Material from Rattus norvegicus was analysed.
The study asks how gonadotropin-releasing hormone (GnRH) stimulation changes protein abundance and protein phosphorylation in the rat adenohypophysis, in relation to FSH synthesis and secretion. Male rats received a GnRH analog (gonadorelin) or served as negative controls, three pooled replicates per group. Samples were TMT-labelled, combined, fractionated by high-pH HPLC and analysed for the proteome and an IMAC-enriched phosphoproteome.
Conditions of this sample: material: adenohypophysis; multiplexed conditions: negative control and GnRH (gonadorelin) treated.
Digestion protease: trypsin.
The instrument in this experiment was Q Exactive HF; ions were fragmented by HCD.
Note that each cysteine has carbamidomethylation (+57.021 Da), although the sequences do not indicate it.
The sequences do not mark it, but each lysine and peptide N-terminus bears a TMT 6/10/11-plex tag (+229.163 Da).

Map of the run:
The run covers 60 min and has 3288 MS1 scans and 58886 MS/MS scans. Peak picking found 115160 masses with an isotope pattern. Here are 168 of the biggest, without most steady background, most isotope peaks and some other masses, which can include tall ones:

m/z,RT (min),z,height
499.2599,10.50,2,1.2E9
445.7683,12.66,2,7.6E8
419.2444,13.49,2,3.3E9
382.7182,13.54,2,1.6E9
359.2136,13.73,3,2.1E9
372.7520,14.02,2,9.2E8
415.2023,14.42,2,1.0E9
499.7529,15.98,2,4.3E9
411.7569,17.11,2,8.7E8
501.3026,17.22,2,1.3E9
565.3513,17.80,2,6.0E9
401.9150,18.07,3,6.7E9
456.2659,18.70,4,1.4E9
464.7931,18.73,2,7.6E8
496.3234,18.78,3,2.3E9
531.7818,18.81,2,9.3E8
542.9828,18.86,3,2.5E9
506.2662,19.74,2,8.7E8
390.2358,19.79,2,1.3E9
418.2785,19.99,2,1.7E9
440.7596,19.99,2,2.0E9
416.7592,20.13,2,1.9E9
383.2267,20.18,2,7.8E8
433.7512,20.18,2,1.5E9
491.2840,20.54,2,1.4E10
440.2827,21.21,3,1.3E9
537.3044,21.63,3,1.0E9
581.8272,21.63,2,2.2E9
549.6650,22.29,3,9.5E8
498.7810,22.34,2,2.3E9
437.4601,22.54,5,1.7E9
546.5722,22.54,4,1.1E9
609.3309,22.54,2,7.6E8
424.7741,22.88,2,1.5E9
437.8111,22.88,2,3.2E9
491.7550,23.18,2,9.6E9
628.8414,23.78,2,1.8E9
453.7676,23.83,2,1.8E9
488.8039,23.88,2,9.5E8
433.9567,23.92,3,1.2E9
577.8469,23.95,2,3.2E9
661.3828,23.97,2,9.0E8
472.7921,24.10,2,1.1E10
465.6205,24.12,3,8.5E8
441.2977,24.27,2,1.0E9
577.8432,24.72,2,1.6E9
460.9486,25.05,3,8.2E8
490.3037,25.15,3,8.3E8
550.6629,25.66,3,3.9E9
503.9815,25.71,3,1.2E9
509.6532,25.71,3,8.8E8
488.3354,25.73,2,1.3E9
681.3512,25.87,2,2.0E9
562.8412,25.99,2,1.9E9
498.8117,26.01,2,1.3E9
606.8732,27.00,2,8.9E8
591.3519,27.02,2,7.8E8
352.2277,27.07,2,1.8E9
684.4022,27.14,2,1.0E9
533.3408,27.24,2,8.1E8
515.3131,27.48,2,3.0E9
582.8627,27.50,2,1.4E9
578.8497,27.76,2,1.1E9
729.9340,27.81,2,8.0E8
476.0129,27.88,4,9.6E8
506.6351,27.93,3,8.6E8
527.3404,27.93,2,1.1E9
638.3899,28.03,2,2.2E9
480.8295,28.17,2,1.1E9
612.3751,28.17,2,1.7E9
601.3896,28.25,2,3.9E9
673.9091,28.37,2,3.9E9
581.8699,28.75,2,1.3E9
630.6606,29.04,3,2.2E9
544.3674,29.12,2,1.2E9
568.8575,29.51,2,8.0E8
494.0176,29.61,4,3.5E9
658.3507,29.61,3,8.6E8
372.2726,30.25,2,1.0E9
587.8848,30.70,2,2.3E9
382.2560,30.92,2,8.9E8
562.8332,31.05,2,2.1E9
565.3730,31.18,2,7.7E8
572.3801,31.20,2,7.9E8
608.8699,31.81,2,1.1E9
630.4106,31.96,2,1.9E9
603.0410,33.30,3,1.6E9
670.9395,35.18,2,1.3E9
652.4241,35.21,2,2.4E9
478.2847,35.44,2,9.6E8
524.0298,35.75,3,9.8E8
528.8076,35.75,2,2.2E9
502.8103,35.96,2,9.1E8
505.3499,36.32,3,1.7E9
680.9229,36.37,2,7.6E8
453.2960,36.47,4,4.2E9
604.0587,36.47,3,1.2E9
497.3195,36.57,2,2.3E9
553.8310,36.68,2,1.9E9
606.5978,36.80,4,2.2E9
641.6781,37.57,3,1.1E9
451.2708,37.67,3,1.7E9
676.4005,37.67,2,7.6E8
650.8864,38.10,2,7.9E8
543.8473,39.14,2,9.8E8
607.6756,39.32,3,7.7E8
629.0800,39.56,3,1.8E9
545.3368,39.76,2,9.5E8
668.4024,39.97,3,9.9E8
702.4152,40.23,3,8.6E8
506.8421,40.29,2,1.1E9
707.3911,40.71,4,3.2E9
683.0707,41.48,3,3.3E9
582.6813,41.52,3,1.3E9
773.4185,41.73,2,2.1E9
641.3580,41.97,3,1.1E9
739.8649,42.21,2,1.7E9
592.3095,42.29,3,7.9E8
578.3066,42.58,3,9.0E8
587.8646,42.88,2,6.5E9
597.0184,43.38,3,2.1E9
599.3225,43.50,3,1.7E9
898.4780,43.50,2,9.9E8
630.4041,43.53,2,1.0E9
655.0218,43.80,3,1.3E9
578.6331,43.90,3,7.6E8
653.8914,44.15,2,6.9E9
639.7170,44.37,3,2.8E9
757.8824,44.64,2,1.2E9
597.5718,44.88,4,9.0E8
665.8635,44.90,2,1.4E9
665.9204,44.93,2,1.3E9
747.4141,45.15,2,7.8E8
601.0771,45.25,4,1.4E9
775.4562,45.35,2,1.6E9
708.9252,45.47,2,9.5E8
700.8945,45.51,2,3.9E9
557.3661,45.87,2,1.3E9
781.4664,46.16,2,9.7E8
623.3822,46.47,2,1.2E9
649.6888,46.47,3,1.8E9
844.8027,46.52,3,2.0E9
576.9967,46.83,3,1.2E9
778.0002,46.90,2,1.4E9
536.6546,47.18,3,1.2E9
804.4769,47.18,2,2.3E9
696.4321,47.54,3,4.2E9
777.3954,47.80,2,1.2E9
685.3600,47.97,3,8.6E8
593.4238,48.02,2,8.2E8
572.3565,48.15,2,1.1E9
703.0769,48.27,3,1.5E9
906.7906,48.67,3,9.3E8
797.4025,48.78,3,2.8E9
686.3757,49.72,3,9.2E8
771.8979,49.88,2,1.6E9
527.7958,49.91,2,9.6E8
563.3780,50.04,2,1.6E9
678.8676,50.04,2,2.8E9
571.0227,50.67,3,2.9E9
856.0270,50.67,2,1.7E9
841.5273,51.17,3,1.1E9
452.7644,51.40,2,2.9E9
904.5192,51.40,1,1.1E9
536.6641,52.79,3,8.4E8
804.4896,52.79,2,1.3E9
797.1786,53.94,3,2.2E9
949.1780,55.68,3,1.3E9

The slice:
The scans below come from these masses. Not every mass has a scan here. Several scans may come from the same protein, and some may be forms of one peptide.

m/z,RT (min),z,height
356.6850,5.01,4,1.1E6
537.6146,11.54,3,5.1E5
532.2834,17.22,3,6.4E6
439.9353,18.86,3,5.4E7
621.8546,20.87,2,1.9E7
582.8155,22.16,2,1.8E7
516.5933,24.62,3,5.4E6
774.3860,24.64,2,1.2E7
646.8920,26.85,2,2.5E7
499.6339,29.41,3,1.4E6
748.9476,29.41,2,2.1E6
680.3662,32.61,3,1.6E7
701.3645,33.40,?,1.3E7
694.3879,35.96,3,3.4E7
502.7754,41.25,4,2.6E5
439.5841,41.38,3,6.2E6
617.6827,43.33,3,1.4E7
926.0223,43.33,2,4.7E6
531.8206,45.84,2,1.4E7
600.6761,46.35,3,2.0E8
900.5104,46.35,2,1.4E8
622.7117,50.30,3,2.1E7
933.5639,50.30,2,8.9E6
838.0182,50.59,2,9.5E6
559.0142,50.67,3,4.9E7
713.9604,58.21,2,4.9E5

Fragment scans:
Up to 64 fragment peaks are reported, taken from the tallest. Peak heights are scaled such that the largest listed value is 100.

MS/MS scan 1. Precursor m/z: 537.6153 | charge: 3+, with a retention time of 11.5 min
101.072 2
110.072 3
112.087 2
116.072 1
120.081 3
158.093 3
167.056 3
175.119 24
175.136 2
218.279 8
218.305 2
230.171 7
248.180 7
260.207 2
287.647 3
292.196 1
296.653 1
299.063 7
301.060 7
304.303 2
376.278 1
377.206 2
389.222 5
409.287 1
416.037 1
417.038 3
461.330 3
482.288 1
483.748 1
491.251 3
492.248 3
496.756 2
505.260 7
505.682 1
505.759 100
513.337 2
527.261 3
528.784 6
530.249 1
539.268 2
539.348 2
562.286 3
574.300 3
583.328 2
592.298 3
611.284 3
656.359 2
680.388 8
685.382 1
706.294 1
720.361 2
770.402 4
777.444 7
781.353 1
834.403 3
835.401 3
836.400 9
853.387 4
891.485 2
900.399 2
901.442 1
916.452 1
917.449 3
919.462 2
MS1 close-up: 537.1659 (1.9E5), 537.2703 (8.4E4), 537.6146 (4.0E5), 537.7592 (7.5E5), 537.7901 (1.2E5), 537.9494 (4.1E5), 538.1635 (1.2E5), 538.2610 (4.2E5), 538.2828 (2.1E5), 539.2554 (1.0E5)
Best candidate: M[Oxidation]NTQNPPTGIHR 99%
What each peak is: imm. Q = 101.072 | imm. H = 110.072 | imm. R-NH3 = 112.087 | y1-NH3+ = 158.093 | y1+ = 175.119 | intact tag = 230.171 | b1+ = 377.206 | y7++ = 389.222 | y4+ = 482.288 | b2+ = 491.251 | y5+ = 583.328 | b3+ = 592.298 | b4-CH4SO+ = 656.359 | y6+ = 680.388 | b4+ = 720.361 | b5-CH4SO+ = 770.402 | y7+ = 777.444 | b5+ = 834.403 | b5+ 13C = 835.401 | y8+ = 891.485

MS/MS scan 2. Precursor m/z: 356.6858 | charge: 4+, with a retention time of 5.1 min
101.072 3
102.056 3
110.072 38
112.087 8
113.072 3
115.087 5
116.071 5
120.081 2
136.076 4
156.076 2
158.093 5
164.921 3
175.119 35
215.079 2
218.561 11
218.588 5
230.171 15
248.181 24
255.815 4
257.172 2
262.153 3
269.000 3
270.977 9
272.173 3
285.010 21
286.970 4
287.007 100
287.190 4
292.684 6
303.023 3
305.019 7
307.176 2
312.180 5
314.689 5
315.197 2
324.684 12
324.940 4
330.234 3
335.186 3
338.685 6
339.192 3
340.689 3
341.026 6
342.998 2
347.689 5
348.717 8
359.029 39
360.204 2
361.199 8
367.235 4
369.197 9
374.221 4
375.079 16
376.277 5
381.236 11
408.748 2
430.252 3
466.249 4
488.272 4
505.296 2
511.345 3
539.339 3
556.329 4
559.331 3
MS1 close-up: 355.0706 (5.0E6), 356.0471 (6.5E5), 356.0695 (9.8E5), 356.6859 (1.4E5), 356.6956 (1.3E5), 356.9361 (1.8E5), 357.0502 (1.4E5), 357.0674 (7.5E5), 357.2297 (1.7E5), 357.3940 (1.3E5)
Best candidate: no peptide assigned

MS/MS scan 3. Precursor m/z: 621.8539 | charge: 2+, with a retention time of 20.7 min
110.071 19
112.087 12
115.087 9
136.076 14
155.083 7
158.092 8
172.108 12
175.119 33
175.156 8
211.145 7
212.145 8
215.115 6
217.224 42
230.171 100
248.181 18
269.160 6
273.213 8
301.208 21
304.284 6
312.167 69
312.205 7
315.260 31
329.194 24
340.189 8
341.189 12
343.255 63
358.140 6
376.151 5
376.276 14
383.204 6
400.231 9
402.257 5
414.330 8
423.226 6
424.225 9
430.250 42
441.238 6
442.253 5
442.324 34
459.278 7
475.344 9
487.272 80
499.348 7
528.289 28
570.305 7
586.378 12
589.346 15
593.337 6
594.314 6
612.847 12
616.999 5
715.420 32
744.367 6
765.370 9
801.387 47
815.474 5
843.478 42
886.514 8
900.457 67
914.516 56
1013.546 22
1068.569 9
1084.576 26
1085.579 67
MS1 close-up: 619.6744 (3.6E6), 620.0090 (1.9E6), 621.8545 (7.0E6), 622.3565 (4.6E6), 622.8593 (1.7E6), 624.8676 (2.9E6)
Best candidate: LVGSEQAPGR 99%
What each peak is: imm. R-NH3 = 112.087 | PG internal = 155.083 | y1-NH3+ = 158.092 | y1+ = 175.119 | y2-NH3+ = 215.115 | intact tag = 230.171 | y3-NH3+ = 312.167 | a1+ = 315.260 | y3+ = 329.194 | b1+ = 343.255 | y4-NH3+ = 383.204 | y4+ = 400.231 | a2+ = 414.330 | b2+ = 442.324 | b3+ = 499.348 | y5+ = 528.289 | b4+ = 586.378 | precursor-H2O++ = 612.847 | b5+ = 715.420 | y7+ = 744.367 | y8+ = 801.387 | b6+ = 843.478 | y9+ = 900.457 | b7+ = 914.516

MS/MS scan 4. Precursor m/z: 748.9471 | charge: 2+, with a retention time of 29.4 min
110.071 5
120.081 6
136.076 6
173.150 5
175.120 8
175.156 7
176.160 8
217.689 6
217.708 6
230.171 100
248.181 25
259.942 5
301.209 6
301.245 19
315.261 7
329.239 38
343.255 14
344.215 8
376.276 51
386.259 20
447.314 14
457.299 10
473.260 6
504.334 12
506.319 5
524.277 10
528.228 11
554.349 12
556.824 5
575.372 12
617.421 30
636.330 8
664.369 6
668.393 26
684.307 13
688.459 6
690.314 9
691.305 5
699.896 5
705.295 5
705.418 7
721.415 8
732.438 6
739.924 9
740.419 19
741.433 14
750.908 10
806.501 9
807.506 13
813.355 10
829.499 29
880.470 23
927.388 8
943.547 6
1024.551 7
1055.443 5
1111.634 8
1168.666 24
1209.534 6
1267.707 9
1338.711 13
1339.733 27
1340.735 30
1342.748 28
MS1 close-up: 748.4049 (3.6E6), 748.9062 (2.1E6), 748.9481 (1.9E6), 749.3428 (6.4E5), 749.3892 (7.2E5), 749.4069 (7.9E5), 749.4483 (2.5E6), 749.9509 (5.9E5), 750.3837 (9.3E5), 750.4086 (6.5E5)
Best candidate: VGPANPN[Deamidated]LQK 99%
What each peak is: intact tag = 230.171 | a1+ = 301.245 | b1+ = 329.239 | y1+ = 376.276 | b2+ = 386.259 | y2+ = 504.334 | b4+ = 554.349 | y3+ = 617.421 | b5+ = 668.393 | y4+ = 732.438 | y5+ = 829.499 | b7+ = 880.470 | y6+ = 943.547 | y8+ = 1111.634 | y9+ = 1168.666

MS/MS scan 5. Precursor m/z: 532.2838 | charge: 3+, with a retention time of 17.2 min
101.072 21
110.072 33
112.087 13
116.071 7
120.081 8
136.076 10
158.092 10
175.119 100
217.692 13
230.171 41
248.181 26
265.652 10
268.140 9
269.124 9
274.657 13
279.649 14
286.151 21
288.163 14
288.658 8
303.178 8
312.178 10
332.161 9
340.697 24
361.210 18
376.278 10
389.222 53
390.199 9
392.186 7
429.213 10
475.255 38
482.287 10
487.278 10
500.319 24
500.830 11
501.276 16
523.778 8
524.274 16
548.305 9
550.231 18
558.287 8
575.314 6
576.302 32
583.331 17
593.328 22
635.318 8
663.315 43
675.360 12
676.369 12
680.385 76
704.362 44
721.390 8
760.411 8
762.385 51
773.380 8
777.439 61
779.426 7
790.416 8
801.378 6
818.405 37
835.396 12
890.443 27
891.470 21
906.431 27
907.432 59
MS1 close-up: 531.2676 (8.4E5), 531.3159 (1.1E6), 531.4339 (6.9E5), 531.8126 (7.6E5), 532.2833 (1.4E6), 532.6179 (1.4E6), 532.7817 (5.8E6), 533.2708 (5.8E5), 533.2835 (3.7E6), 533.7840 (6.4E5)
Against scan 1, this peptide measures about 15.99 Da lighter. Recurring here: scan 1's y1+, y4+, y5+, y6+, y7+ and y7++. Shifted by that mass: scan 1's b1+ to 361.210, b2+ to 475.255, b3+ to 576.302, b4+ to 704.362, b5+ to 818.405.
Best candidate: MNTQNPPTGIHR 99%
What each peak is: imm. Q = 101.072 | imm. H = 110.072 | imm. R-NH3 = 112.087 | y1-NH3+ = 158.092 | y1+ = 175.119 | intact tag = 230.171 | y2+ = 312.178 | y6++ = 340.697 | b1+ = 361.210 | y7++ = 389.222 | b2+ = 475.255 | y4+ = 482.287 | a3+ = 548.305 | b3-H2O+ = 558.287 | b3+ = 576.302 | y5+ = 583.331 | a4+ = 676.369 | y6+ = 680.385 | b4+ = 704.362 | y7-NH3+ = 760.411 | y7+ = 777.439 | b5-NH3+ = 801.378 | b5+ = 818.405

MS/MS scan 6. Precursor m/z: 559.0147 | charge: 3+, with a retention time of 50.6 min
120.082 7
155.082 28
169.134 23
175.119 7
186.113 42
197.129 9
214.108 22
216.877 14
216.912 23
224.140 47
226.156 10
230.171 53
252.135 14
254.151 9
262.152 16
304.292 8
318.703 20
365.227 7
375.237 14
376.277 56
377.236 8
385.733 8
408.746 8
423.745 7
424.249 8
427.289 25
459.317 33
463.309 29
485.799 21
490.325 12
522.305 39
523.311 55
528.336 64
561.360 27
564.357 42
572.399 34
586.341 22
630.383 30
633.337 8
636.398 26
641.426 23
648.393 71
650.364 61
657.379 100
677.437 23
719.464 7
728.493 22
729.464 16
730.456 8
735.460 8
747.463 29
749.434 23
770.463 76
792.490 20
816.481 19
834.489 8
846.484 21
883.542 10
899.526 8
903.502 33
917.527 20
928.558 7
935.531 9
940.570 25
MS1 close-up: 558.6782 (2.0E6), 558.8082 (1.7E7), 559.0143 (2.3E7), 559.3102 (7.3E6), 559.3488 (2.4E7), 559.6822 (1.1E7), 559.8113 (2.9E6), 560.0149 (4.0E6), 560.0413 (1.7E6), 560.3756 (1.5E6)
Best candidate: ADGLAIIGVLM[Oxidation]K 99%
What each peak is: intact tag = 230.171 | y3++ = 318.703 | y1+ = 376.277 | y2-CH4SO+ = 459.317 | y2+ = 523.311 | y3-CH4SO+ = 572.399 | b4+ = 586.341 | y3+ = 636.398 | b5+ = 657.379 | y5-CH4SO+ = 728.493 | y4+ = 735.460 | b6+ = 770.463 | y5+ = 792.490 | b7+ = 883.542 | b8+ = 940.570

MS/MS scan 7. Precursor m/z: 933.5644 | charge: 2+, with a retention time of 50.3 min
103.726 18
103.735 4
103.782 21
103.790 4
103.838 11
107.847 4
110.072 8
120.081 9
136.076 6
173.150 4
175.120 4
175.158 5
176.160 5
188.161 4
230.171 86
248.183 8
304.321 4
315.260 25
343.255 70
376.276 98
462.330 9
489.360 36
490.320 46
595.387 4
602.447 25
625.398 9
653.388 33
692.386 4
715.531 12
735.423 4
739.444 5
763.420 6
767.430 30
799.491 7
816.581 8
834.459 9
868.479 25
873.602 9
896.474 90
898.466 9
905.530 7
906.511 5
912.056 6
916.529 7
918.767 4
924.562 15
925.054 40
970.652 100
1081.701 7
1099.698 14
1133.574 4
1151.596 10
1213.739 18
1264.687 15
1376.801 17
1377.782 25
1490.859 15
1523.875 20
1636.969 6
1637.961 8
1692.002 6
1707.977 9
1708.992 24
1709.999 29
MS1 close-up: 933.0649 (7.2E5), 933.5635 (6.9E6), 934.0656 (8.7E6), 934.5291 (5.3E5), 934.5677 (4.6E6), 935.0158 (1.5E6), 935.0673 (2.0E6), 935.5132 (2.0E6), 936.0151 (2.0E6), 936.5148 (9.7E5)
Best candidate: LFYNEPGTLLIK 99%
What each peak is: imm. F = 120.081 | imm. Y = 136.076 | intact tag = 230.171 | a1+ = 315.260 | b1+ = 343.255 | y1+ = 376.276 | a2+ = 462.330 | y2+ = 489.360 | b2+ = 490.320 | PGTLLI internal = 595.387 | y3+ = 602.447 | a3+ = 625.398 | b3+ = 653.388 | y4+ = 715.531 | b4+ = 767.430 | y5+ = 816.581 | a5+ = 868.479 | y6+ = 873.602 | b5+ = 896.474 | precursor-H2O++ = 924.562 | precursor-NH3++ = 925.054 | y7+ = 970.652 | y8+ = 1099.698 | b8-H2O+ = 1133.574 | b8+ = 1151.596 | y9+ = 1213.739 | b9+ = 1264.687 | y10+ = 1376.801 | b11+ = 1490.859 | y11+ = 1523.875

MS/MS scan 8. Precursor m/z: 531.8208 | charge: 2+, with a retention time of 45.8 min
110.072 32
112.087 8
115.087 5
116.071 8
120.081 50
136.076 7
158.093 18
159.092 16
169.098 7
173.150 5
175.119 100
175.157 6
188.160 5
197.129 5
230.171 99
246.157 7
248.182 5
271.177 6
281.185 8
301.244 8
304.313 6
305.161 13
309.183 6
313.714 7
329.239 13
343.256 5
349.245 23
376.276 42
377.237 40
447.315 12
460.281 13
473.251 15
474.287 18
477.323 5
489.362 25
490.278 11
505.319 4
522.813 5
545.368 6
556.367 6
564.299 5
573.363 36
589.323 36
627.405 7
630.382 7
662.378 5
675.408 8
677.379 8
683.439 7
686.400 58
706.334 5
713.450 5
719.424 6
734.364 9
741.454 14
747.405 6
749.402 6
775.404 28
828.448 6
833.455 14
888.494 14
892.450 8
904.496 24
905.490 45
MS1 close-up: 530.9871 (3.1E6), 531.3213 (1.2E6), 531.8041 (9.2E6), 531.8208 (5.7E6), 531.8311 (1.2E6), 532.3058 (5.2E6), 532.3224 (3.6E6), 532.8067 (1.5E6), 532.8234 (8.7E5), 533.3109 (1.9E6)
Best candidate: FPVPAFR 90%
What each peak is: imm. R-NH3 = 112.087 | imm. F = 120.081 | y1-NH3+ = 158.093 | y1+ = 175.119 | intact tag = 230.171 | y2-NH3+ = 305.161 | a1+ = 349.245 | b1+ = 377.237 | y4-NH3+ = 473.251 | b2+ = 474.287 | y4+ = 490.278 | precursor-H2O++ = 522.813 | a3+ = 545.368 | b3+ = 573.363 | y6+ = 686.400 | b5+ = 741.454

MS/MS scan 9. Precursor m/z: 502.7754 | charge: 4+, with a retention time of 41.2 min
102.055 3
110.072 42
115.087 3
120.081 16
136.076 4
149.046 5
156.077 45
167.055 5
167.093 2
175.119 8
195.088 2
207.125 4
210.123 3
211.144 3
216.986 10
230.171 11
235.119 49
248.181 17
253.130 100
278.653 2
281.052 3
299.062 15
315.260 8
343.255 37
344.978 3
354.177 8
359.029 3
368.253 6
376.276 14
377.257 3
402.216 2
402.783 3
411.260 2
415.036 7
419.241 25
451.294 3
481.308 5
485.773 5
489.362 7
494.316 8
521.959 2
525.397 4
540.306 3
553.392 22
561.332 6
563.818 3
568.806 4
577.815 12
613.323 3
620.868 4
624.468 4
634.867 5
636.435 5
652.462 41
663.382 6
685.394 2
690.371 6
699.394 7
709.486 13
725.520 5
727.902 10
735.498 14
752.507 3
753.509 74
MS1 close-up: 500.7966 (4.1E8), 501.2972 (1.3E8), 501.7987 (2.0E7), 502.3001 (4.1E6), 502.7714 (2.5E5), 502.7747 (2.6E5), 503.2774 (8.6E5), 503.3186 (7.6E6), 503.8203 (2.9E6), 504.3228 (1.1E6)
Best candidate: unknown

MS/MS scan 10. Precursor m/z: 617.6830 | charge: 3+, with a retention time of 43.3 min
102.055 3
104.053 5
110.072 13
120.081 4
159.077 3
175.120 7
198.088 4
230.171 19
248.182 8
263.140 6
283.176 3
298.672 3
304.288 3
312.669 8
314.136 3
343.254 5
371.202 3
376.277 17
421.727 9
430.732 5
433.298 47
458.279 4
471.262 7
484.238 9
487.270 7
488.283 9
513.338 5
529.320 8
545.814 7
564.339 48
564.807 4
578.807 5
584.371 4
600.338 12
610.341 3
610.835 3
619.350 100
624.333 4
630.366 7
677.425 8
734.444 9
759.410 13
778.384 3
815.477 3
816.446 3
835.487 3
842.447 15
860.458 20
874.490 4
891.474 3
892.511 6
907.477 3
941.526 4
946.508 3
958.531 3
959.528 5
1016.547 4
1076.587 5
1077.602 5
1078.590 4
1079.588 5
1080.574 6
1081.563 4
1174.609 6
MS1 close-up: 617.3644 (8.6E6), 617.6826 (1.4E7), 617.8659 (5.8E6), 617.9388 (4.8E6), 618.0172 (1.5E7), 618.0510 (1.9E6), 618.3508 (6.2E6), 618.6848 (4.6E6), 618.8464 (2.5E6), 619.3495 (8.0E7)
Best candidate: DIATETVGTGIMGK 99%
What each peak is: imm. E = 102.055 | imm. M = 104.053 | GT internal = 159.077 | intact tag = 230.171 | y1+ = 376.277 | y2+ = 433.298 | b2+ = 458.279 | b3+ = 529.320 | y3+ = 564.339 | b4+ = 630.366 | y4+ = 677.425 | y5+ = 734.444 | b5+ = 759.410 | y6+ = 835.487 | b6-H2O+ = 842.447 | b6+ = 860.458 | y7+ = 892.511 | b7+ = 959.528 | b8+ = 1016.547 | b10+ = 1174.609

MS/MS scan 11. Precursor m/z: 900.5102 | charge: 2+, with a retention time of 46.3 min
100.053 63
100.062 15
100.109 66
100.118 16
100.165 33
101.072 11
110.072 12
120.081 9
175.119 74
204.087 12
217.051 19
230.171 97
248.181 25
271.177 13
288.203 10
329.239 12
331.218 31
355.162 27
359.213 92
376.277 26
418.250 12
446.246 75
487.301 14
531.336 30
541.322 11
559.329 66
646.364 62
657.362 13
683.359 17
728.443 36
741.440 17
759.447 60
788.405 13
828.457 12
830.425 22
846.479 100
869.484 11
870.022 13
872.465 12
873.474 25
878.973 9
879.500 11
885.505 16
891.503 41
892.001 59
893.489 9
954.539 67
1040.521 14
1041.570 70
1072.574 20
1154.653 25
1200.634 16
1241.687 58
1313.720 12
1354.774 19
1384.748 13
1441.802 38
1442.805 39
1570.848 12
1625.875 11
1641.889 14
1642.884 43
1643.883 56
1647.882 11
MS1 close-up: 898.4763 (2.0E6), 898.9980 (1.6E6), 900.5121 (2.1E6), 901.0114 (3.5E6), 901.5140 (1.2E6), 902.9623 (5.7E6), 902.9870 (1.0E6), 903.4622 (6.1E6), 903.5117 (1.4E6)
Best candidate: ESISLSPEQLAQLR 99%
What each peak is: imm. Q = 101.072 | y1+ = 175.119 | intact tag = 230.171 | y2-NH3+ = 271.177 | y2+ = 288.203 | a1+ = 331.218 | PEQ internal = 355.162 | b1+ = 359.213 | a2+ = 418.250 | b2+ = 446.246 | y4+ = 487.301 | a3+ = 531.336 | b3-H2O+ = 541.322 | b3+ = 559.329 | b4+ = 646.364 | y6+ = 728.443 | b5-H2O+ = 741.440 | b5+ = 759.447 | b6+ = 846.479 | precursor-H2O++ = 891.503 | precursor-NH3++ = 892.001 | y8+ = 954.539 | y9+ = 1041.570 | b8+ = 1072.574 | y10+ = 1154.653 | b9+ = 1200.634 | y11+ = 1241.687 | b10+ = 1313.720 | y12+ = 1354.774 | b11+ = 1384.748 | y13+ = 1441.802 | y13+ 13C = 1442.805

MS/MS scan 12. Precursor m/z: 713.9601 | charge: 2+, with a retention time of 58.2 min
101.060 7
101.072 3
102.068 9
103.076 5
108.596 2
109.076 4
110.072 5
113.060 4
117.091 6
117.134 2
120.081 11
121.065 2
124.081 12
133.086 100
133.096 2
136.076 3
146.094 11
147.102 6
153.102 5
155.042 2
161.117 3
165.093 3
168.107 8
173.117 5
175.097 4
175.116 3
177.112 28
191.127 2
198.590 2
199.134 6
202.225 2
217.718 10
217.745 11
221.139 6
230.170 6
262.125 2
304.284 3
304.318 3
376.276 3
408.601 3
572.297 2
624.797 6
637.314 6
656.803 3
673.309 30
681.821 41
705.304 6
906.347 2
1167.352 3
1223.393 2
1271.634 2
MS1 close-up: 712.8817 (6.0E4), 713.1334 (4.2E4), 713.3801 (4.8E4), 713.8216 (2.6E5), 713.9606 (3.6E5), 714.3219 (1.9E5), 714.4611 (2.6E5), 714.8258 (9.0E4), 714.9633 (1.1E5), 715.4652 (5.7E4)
Best candidate: unidentified

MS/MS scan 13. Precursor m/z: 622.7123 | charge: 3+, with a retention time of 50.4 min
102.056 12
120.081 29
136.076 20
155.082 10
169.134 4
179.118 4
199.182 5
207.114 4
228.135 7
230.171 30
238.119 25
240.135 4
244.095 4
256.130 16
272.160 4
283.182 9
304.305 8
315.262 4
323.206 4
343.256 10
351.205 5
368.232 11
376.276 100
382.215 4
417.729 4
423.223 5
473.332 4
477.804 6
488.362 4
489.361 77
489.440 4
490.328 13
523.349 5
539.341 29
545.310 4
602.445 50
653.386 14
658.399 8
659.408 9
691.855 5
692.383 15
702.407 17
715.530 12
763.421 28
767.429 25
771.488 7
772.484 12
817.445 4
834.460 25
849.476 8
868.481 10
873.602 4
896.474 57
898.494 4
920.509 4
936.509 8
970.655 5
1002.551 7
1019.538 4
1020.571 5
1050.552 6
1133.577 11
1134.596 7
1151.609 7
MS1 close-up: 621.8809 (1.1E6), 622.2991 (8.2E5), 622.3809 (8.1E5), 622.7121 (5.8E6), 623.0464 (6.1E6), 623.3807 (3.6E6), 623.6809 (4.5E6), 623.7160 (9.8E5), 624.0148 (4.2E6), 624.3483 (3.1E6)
Same neutral mass as scan 7, at another charge and at about the same time. Recurring here: that scan's b5+, b8+, y1+, y2+, y3+, y4+, y6+ and y7+.
Best candidate: LFYNEPGTLLIK 99%
What each peak is: imm. E = 102.056 | imm. F = 120.081 | imm. Y = 136.076 | PG internal = 155.082 | intact tag = 230.171 | PGT-H2O internal = 238.119 | NE internal = 244.095 | PGT internal = 256.130 | GTL internal = 272.160 | a1+ = 315.262 | b1+ = 343.256 | y1+ = 376.276 | y2+ = 489.361 | b2+ = 490.328 | y3+ = 602.445 | b3+ = 653.386 | y4+ = 715.530 | b4+ = 767.429 | a5+ = 868.481 | y6+ = 873.602 | b5+ = 896.474 | y7+ = 970.655 | b7+ = 1050.552 | b8-H2O+ = 1133.577 | b8+ = 1151.609

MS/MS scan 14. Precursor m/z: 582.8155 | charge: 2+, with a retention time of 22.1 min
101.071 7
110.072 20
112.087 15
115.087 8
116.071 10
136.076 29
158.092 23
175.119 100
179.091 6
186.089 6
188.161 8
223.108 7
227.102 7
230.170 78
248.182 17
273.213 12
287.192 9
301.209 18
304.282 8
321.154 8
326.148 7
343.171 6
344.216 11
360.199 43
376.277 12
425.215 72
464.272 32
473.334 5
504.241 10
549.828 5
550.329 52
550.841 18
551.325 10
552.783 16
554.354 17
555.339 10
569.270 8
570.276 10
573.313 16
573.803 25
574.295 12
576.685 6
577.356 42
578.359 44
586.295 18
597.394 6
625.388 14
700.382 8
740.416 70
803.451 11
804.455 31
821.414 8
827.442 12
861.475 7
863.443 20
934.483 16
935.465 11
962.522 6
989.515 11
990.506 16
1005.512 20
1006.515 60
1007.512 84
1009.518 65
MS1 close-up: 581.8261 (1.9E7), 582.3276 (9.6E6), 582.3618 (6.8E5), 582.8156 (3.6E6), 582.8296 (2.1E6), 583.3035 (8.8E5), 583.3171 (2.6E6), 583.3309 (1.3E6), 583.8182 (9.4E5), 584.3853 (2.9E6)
Best candidate: GGPLADSYR 99%
What each peak is: imm. R-NH3 = 112.087 | imm. Y = 136.076 | y1-NH3+ = 158.092 | y1+ = 175.119 | intact tag = 230.170 | b1+ = 287.192 | y2-NH3+ = 321.154 | b2+ = 344.216 | y3+ = 425.215 | b4+ = 554.354 | precursor-H2O++ = 573.803 | precursor-NH3++ = 574.295 | a5+ = 597.394 | b5+ = 625.388 | b6+ = 740.416 | y7+ = 821.414 | b7+ = 827.442 | a8+ = 962.522 | b8+ = 990.506
Probably mixed in: AYIPEGQR, charge 2, m/z 581.83; its peaks: y3+ = 360.199 | b2+ = 464.272 | b3+ = 577.356 | y5+ = 586.295 | b5+ = 803.451

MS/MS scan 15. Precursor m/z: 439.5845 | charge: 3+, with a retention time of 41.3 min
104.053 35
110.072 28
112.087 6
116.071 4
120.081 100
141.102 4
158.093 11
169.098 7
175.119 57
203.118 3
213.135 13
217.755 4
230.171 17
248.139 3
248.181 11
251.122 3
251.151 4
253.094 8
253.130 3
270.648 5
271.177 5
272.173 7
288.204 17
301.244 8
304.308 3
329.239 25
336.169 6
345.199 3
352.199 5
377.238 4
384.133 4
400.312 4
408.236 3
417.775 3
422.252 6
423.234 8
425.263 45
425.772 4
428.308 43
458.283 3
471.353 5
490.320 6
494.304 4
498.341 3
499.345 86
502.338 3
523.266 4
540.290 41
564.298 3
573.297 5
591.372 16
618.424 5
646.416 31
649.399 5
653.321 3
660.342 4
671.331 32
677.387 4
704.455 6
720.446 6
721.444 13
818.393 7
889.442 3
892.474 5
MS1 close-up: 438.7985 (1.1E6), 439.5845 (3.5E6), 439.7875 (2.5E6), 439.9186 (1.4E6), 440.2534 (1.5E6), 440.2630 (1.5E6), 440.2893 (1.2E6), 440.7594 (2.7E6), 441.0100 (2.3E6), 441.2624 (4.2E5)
Best candidate: VVAFMDHIR 99%
What each peak is: imm. M = 104.053 | imm. H = 110.072 | imm. R-NH3 = 112.087 | imm. F = 120.081 | y1-NH3+ = 158.093 | y1+ = 175.119 | y3++ = 213.135 | intact tag = 230.171 | HI internal = 251.151 | DH internal = 253.094 | y4++ = 270.648 | y2-NH3+ = 271.177 | y2+ = 288.204 | a1+ = 301.244 | b1+ = 329.239 | y5++ = 336.169 | MDH internal = 384.133 | a2+ = 400.312 | y3-NH3+ = 408.236 | y3+ = 425.263 | b2+ = 428.308 | a3+ = 471.353 | b3+ = 499.345 | y4-NH3+ = 523.266 | y4+ = 540.290 | a4+ = 618.424 | b4+ = 646.416 | y5-H2O+ = 653.321 | y5+ = 671.331 | y6+ = 818.393 | y7+ = 889.442 | b6+ = 892.474

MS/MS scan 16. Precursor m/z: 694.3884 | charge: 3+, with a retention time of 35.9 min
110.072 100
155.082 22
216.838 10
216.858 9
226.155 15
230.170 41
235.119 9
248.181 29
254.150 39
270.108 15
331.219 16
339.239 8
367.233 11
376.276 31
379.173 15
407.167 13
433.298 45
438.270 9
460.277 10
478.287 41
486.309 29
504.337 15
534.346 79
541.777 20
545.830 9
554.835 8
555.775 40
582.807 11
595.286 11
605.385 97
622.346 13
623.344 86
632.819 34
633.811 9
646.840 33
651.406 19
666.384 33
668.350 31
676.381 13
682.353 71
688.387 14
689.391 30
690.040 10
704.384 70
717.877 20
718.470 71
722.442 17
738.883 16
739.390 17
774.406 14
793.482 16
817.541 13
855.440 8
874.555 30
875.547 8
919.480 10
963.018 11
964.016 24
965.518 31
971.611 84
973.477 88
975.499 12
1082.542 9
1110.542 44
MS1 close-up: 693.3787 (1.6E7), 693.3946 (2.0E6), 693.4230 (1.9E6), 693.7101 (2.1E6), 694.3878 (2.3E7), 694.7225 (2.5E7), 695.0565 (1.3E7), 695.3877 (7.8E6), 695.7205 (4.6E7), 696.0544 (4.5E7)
Best candidate: TFPEPGDHPGVLATGK 99%
What each peak is: imm. H = 110.072 | PG internal = 155.082 | intact tag = 230.170 | HP internal = 235.119 | PGV internal = 254.150 | PGD internal = 270.108 | b1+ = 331.219 | PGVL internal = 367.233 | y1+ = 376.276 | PGDH internal = 407.167 | y2+ = 433.298 | PGVLA internal = 438.270 | b2-H2O+ = 460.277 | b2+ = 478.287 | y8++ = 486.309 | y3+ = 534.346 | y9-H2O++ = 545.830 | y9++ = 554.835 | b8++ = 555.775 | y4+ = 605.385 | b10++ = 632.819 | b11++ = 682.353 | precursor-H2O+++ = 688.387 | y12++ = 689.391 | b4+ = 704.384 | y5+ = 718.470 | b12++ = 738.883 | b12++ 13C = 739.390 | b13++ = 774.406 | y6+ = 817.541 | y7+ = 874.555 | y8+ = 971.611 | b7+ = 973.477 | b8+ = 1110.542

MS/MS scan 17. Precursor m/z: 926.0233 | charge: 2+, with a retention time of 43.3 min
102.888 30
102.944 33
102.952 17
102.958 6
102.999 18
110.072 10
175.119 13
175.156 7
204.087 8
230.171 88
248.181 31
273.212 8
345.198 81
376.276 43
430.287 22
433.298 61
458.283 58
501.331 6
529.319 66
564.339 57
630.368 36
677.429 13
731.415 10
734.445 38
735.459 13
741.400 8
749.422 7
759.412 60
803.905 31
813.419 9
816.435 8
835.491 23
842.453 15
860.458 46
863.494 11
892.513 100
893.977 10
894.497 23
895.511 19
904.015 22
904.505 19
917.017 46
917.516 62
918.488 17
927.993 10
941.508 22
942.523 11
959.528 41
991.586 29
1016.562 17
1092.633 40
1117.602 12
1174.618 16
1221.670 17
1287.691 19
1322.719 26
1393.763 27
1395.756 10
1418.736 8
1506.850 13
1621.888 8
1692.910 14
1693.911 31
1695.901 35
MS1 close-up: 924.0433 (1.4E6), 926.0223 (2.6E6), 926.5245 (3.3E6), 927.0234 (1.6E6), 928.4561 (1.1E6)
The same neutral mass as scan 10, at another charge and at about the same time. Recurring here: that scan's b10+, y1+, y2+, y3+, y4+, y5+, y6+ and y7+.
Best candidate: DIATETVGTGIMGK 99%
What each peak is: intact tag = 230.171 | b1+ = 345.198 | y1+ = 376.276 | a2+ = 430.287 | y2+ = 433.298 | b2+ = 458.283 | a3+ = 501.331 | b3+ = 529.319 | y3+ = 564.339 | b4+ = 630.368 | y4+ = 677.429 | a5+ = 731.415 | y5+ = 734.445 | b5-H2O+ = 741.400 | b5+ = 759.412 | y6+ = 835.491 | b6-H2O+ = 842.453 | b6+ = 860.458 | y7+ = 892.513 | precursor-H2O++ = 917.017 | precursor-NH3++ = 917.516 | b7-H2O+ = 941.508 | b7+ = 959.528 | y8+ = 991.586 | y9+ = 1092.633 | b9+ = 1117.602 | b10+ = 1174.618 | y10+ = 1221.670 | b11+ = 1287.691 | y11+ = 1322.719 | y12+ = 1393.763 | b12+ = 1418.736 | y13+ = 1506.850

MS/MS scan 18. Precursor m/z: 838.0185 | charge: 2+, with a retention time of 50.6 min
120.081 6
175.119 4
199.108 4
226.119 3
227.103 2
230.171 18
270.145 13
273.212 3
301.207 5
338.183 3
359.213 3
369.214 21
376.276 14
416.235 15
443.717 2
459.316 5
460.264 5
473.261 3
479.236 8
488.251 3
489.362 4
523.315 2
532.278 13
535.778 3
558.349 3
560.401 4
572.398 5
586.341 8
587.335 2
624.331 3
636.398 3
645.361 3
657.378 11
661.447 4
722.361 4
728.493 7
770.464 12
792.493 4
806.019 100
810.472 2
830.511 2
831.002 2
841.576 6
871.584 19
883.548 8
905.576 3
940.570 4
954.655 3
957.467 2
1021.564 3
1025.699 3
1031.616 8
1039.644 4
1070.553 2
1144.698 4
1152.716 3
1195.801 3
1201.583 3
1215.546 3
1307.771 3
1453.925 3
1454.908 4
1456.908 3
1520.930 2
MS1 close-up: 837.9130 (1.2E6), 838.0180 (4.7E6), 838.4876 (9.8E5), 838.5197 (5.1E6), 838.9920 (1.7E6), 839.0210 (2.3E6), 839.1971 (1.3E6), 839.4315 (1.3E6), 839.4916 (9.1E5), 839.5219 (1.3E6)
Same neutral mass as scan 6, in a different charge state and at about the same time. The peaks in common include that scan's b5+, b6+, b7+, b8+, y1+, y2+, y3+ and y5+.
Best candidate: ADGLAIIGVLM[Oxidation]K 99%
What each peak is: intact tag = 230.171 | a1+ = 273.212 | b1+ = 301.207 | y1+ = 376.276 | b2+ = 416.235 | y2-CH4SO+ = 459.316 | b3+ = 473.261 | y2+ = 523.315 | a4+ = 558.349 | y3-CH4SO+ = 572.398 | b4+ = 586.341 | y3+ = 636.398 | b5+ = 657.378 | y5-CH4SO+ = 728.493 | b6+ = 770.464 | y5+ = 792.493 | precursor-CH4SO++ = 806.019 | y6-CH4SO+ = 841.576 | b7+ = 883.548 | y6+ = 905.576 | b8+ = 940.570 | y7-CH4SO+ = 954.655 | y8-CH4SO+ = 1025.699 | b9+ = 1039.644 | b10+ = 1152.716 | y10-CH4SO+ = 1195.801

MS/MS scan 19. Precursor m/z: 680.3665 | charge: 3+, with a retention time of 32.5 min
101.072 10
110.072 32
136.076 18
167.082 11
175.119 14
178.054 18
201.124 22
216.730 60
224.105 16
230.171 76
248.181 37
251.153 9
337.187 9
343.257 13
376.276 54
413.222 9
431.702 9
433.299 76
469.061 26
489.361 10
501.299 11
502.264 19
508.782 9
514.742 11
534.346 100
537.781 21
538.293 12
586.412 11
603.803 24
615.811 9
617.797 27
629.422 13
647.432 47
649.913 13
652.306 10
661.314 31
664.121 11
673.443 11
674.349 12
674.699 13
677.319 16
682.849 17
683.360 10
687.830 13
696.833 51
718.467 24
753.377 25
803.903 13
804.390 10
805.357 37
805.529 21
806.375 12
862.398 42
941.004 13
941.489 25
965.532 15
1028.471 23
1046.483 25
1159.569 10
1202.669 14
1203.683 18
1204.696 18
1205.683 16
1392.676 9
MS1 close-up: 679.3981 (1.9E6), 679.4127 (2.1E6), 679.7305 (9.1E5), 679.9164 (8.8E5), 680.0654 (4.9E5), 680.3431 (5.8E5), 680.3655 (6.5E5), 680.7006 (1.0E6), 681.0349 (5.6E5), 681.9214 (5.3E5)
Best candidate: RDCLTQACSALTGK 99%
What each peak is: imm. Q = 101.072 | intact tag = 230.171 | b2++ = 251.153 | y1+ = 376.276 | y2+ = 433.299 | b2+ = 501.299 | b6++ = 502.264 | y3+ = 534.346 | b7++ = 537.781 | b8++ = 617.797 | y4-H2O+ = 629.422 | y4+ = 647.432 | b9-H2O++ = 652.306 | b9++ = 661.314 | b10-H2O++ = 687.830 | b10++ = 696.833 | y5+ = 718.467 | b11++ = 753.377 | b12++ = 803.903 | y7+ = 965.532

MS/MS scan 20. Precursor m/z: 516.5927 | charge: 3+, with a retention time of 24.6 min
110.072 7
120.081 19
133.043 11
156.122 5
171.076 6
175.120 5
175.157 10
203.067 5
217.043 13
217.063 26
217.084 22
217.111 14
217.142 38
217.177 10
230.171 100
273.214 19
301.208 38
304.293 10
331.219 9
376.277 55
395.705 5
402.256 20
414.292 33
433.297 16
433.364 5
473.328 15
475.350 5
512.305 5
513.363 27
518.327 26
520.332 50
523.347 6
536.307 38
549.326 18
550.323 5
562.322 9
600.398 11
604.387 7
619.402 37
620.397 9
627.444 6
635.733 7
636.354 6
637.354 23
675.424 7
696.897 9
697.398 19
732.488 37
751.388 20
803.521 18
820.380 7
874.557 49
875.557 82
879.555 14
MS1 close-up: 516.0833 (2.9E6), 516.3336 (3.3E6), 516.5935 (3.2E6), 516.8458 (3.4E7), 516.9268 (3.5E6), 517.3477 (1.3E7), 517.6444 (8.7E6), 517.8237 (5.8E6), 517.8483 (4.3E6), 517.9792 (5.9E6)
Best candidate: TAFSDCTCK 99%
What each peak is: imm. F = 120.081 | imm. C(cam) = 133.043 | intact tag = 230.171 | b1+ = 331.219 | y1+ = 376.277 | b2+ = 402.256 | y2+ = 536.307 | b3+ = 549.326 | b4+ = 636.354 | y3+ = 637.354 | b5+ = 751.388

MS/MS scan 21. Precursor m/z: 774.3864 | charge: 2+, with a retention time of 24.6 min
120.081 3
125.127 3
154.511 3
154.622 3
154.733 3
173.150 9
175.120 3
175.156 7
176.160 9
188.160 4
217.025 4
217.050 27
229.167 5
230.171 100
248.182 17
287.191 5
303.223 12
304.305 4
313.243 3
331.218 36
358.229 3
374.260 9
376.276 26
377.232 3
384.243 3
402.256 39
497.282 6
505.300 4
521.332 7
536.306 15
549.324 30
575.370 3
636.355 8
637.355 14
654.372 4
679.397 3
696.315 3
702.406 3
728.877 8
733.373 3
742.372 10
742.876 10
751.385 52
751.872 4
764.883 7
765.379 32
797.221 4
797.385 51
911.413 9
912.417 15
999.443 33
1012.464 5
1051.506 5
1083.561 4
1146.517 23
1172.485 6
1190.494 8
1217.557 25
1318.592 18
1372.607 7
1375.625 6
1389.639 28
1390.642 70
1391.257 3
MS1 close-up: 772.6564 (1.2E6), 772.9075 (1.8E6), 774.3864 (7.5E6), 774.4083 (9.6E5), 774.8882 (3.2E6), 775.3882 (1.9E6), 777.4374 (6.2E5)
The same neutral mass as scan 20, in a different charge state and at about the same time. Recurring here: that scan's b1+, b2+, b3+, b4+, b5+, y1+, y2+ and y3+.
Best candidate: TAFSDCTCK 99%
What each peak is: imm. F = 120.081 | intact tag = 230.171 | a1+ = 303.223 | b1+ = 331.218 | a2+ = 374.260 | y1+ = 376.276 | b2-H2O+ = 384.243 | b2+ = 402.256 | a3+ = 521.332 | y2+ = 536.306 | b3+ = 549.324 | b4+ = 636.355 | y3+ = 637.355 | b5-H2O+ = 733.373 | b5+ = 751.385 | precursor-H2O++ = 765.379 | y4+ = 797.385 | b6+ = 911.413 | y5+ = 912.417 | y6+ = 999.443 | b7+ = 1012.464 | y7+ = 1146.517 | b8+ = 1172.485 | y8+ = 1217.557

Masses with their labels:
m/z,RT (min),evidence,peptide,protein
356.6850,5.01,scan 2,not assigned,-
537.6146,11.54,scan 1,M[Oxidation]NTQNPPTGIHR,Ocrl
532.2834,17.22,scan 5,MNTQNPPTGIHR,Ocrl
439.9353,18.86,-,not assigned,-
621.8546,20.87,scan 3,LVGSEQAPGR,Rabl6
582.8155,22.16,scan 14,GGPLADSYR,Ca1
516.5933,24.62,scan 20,TAFSDCTCK,Arfrp1
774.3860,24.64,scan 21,TAFSDCTCK,Arfrp1
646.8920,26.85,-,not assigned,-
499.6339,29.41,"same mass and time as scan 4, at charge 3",VGPANPN[Deamidated]LQK,Ca1
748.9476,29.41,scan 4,VGPANPN[Deamidated]LQK,Ca1
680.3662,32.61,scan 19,RDCLTQACSALTGK,Arfrp1
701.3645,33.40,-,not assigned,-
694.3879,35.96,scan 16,TFPEPGDHPGVLATGK,Uck1
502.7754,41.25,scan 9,not assigned,-
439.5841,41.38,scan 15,VVAFMDHIR,Nr2f2
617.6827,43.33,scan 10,DIATETVGTGIMGK,Ocrl
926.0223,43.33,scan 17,DIATETVGTGIMGK,Ocrl
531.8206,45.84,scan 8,FPVPAFR,Rabl6
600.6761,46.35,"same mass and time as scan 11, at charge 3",ESISLSPEQLAQLR,Ca1
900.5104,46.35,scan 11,ESISLSPEQLAQLR,Ca1
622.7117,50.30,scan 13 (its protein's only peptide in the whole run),LFYNEPGTLLIK,Cyb5r2 (rests on one peptide)
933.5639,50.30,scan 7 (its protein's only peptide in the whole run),LFYNEPGTLLIK,Cyb5r2 (rests on one peptide)
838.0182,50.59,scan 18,ADGLAIIGVLM[Oxidation]K,Ca1
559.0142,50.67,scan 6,ADGLAIIGVLM[Oxidation]K,Ca1
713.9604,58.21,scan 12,not assigned,-

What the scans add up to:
- Scans 1, 5, 10 and 17: 2 peptides of Inositol polyphosphate 5-phosphatase OCRL (Ocrl, D3ZGS3). These scans cover residues 166-177 and 339-352 of its 902 residues.
- Scans 3 and 8: 2 peptides of Rab-like protein 6 (Rabl6, A6JT87). These scans cover residues 8-17 and 617-623 of its 731 residues.
- Scans 4, 6, 11, 14 and 18: 4 peptides of Carbonic anhydrase 1 (Ca1, B0BNN3). These scans cover residues 82-90, 139-160 and 215-228 of its 261 residues.
- Scans 19, 20 and 21: 2 peptides of ADP-ribosylation factor-related protein 1 (Arfrp1, Q63055). These scans cover residues 149-157 and 161-174 of its 201 residues.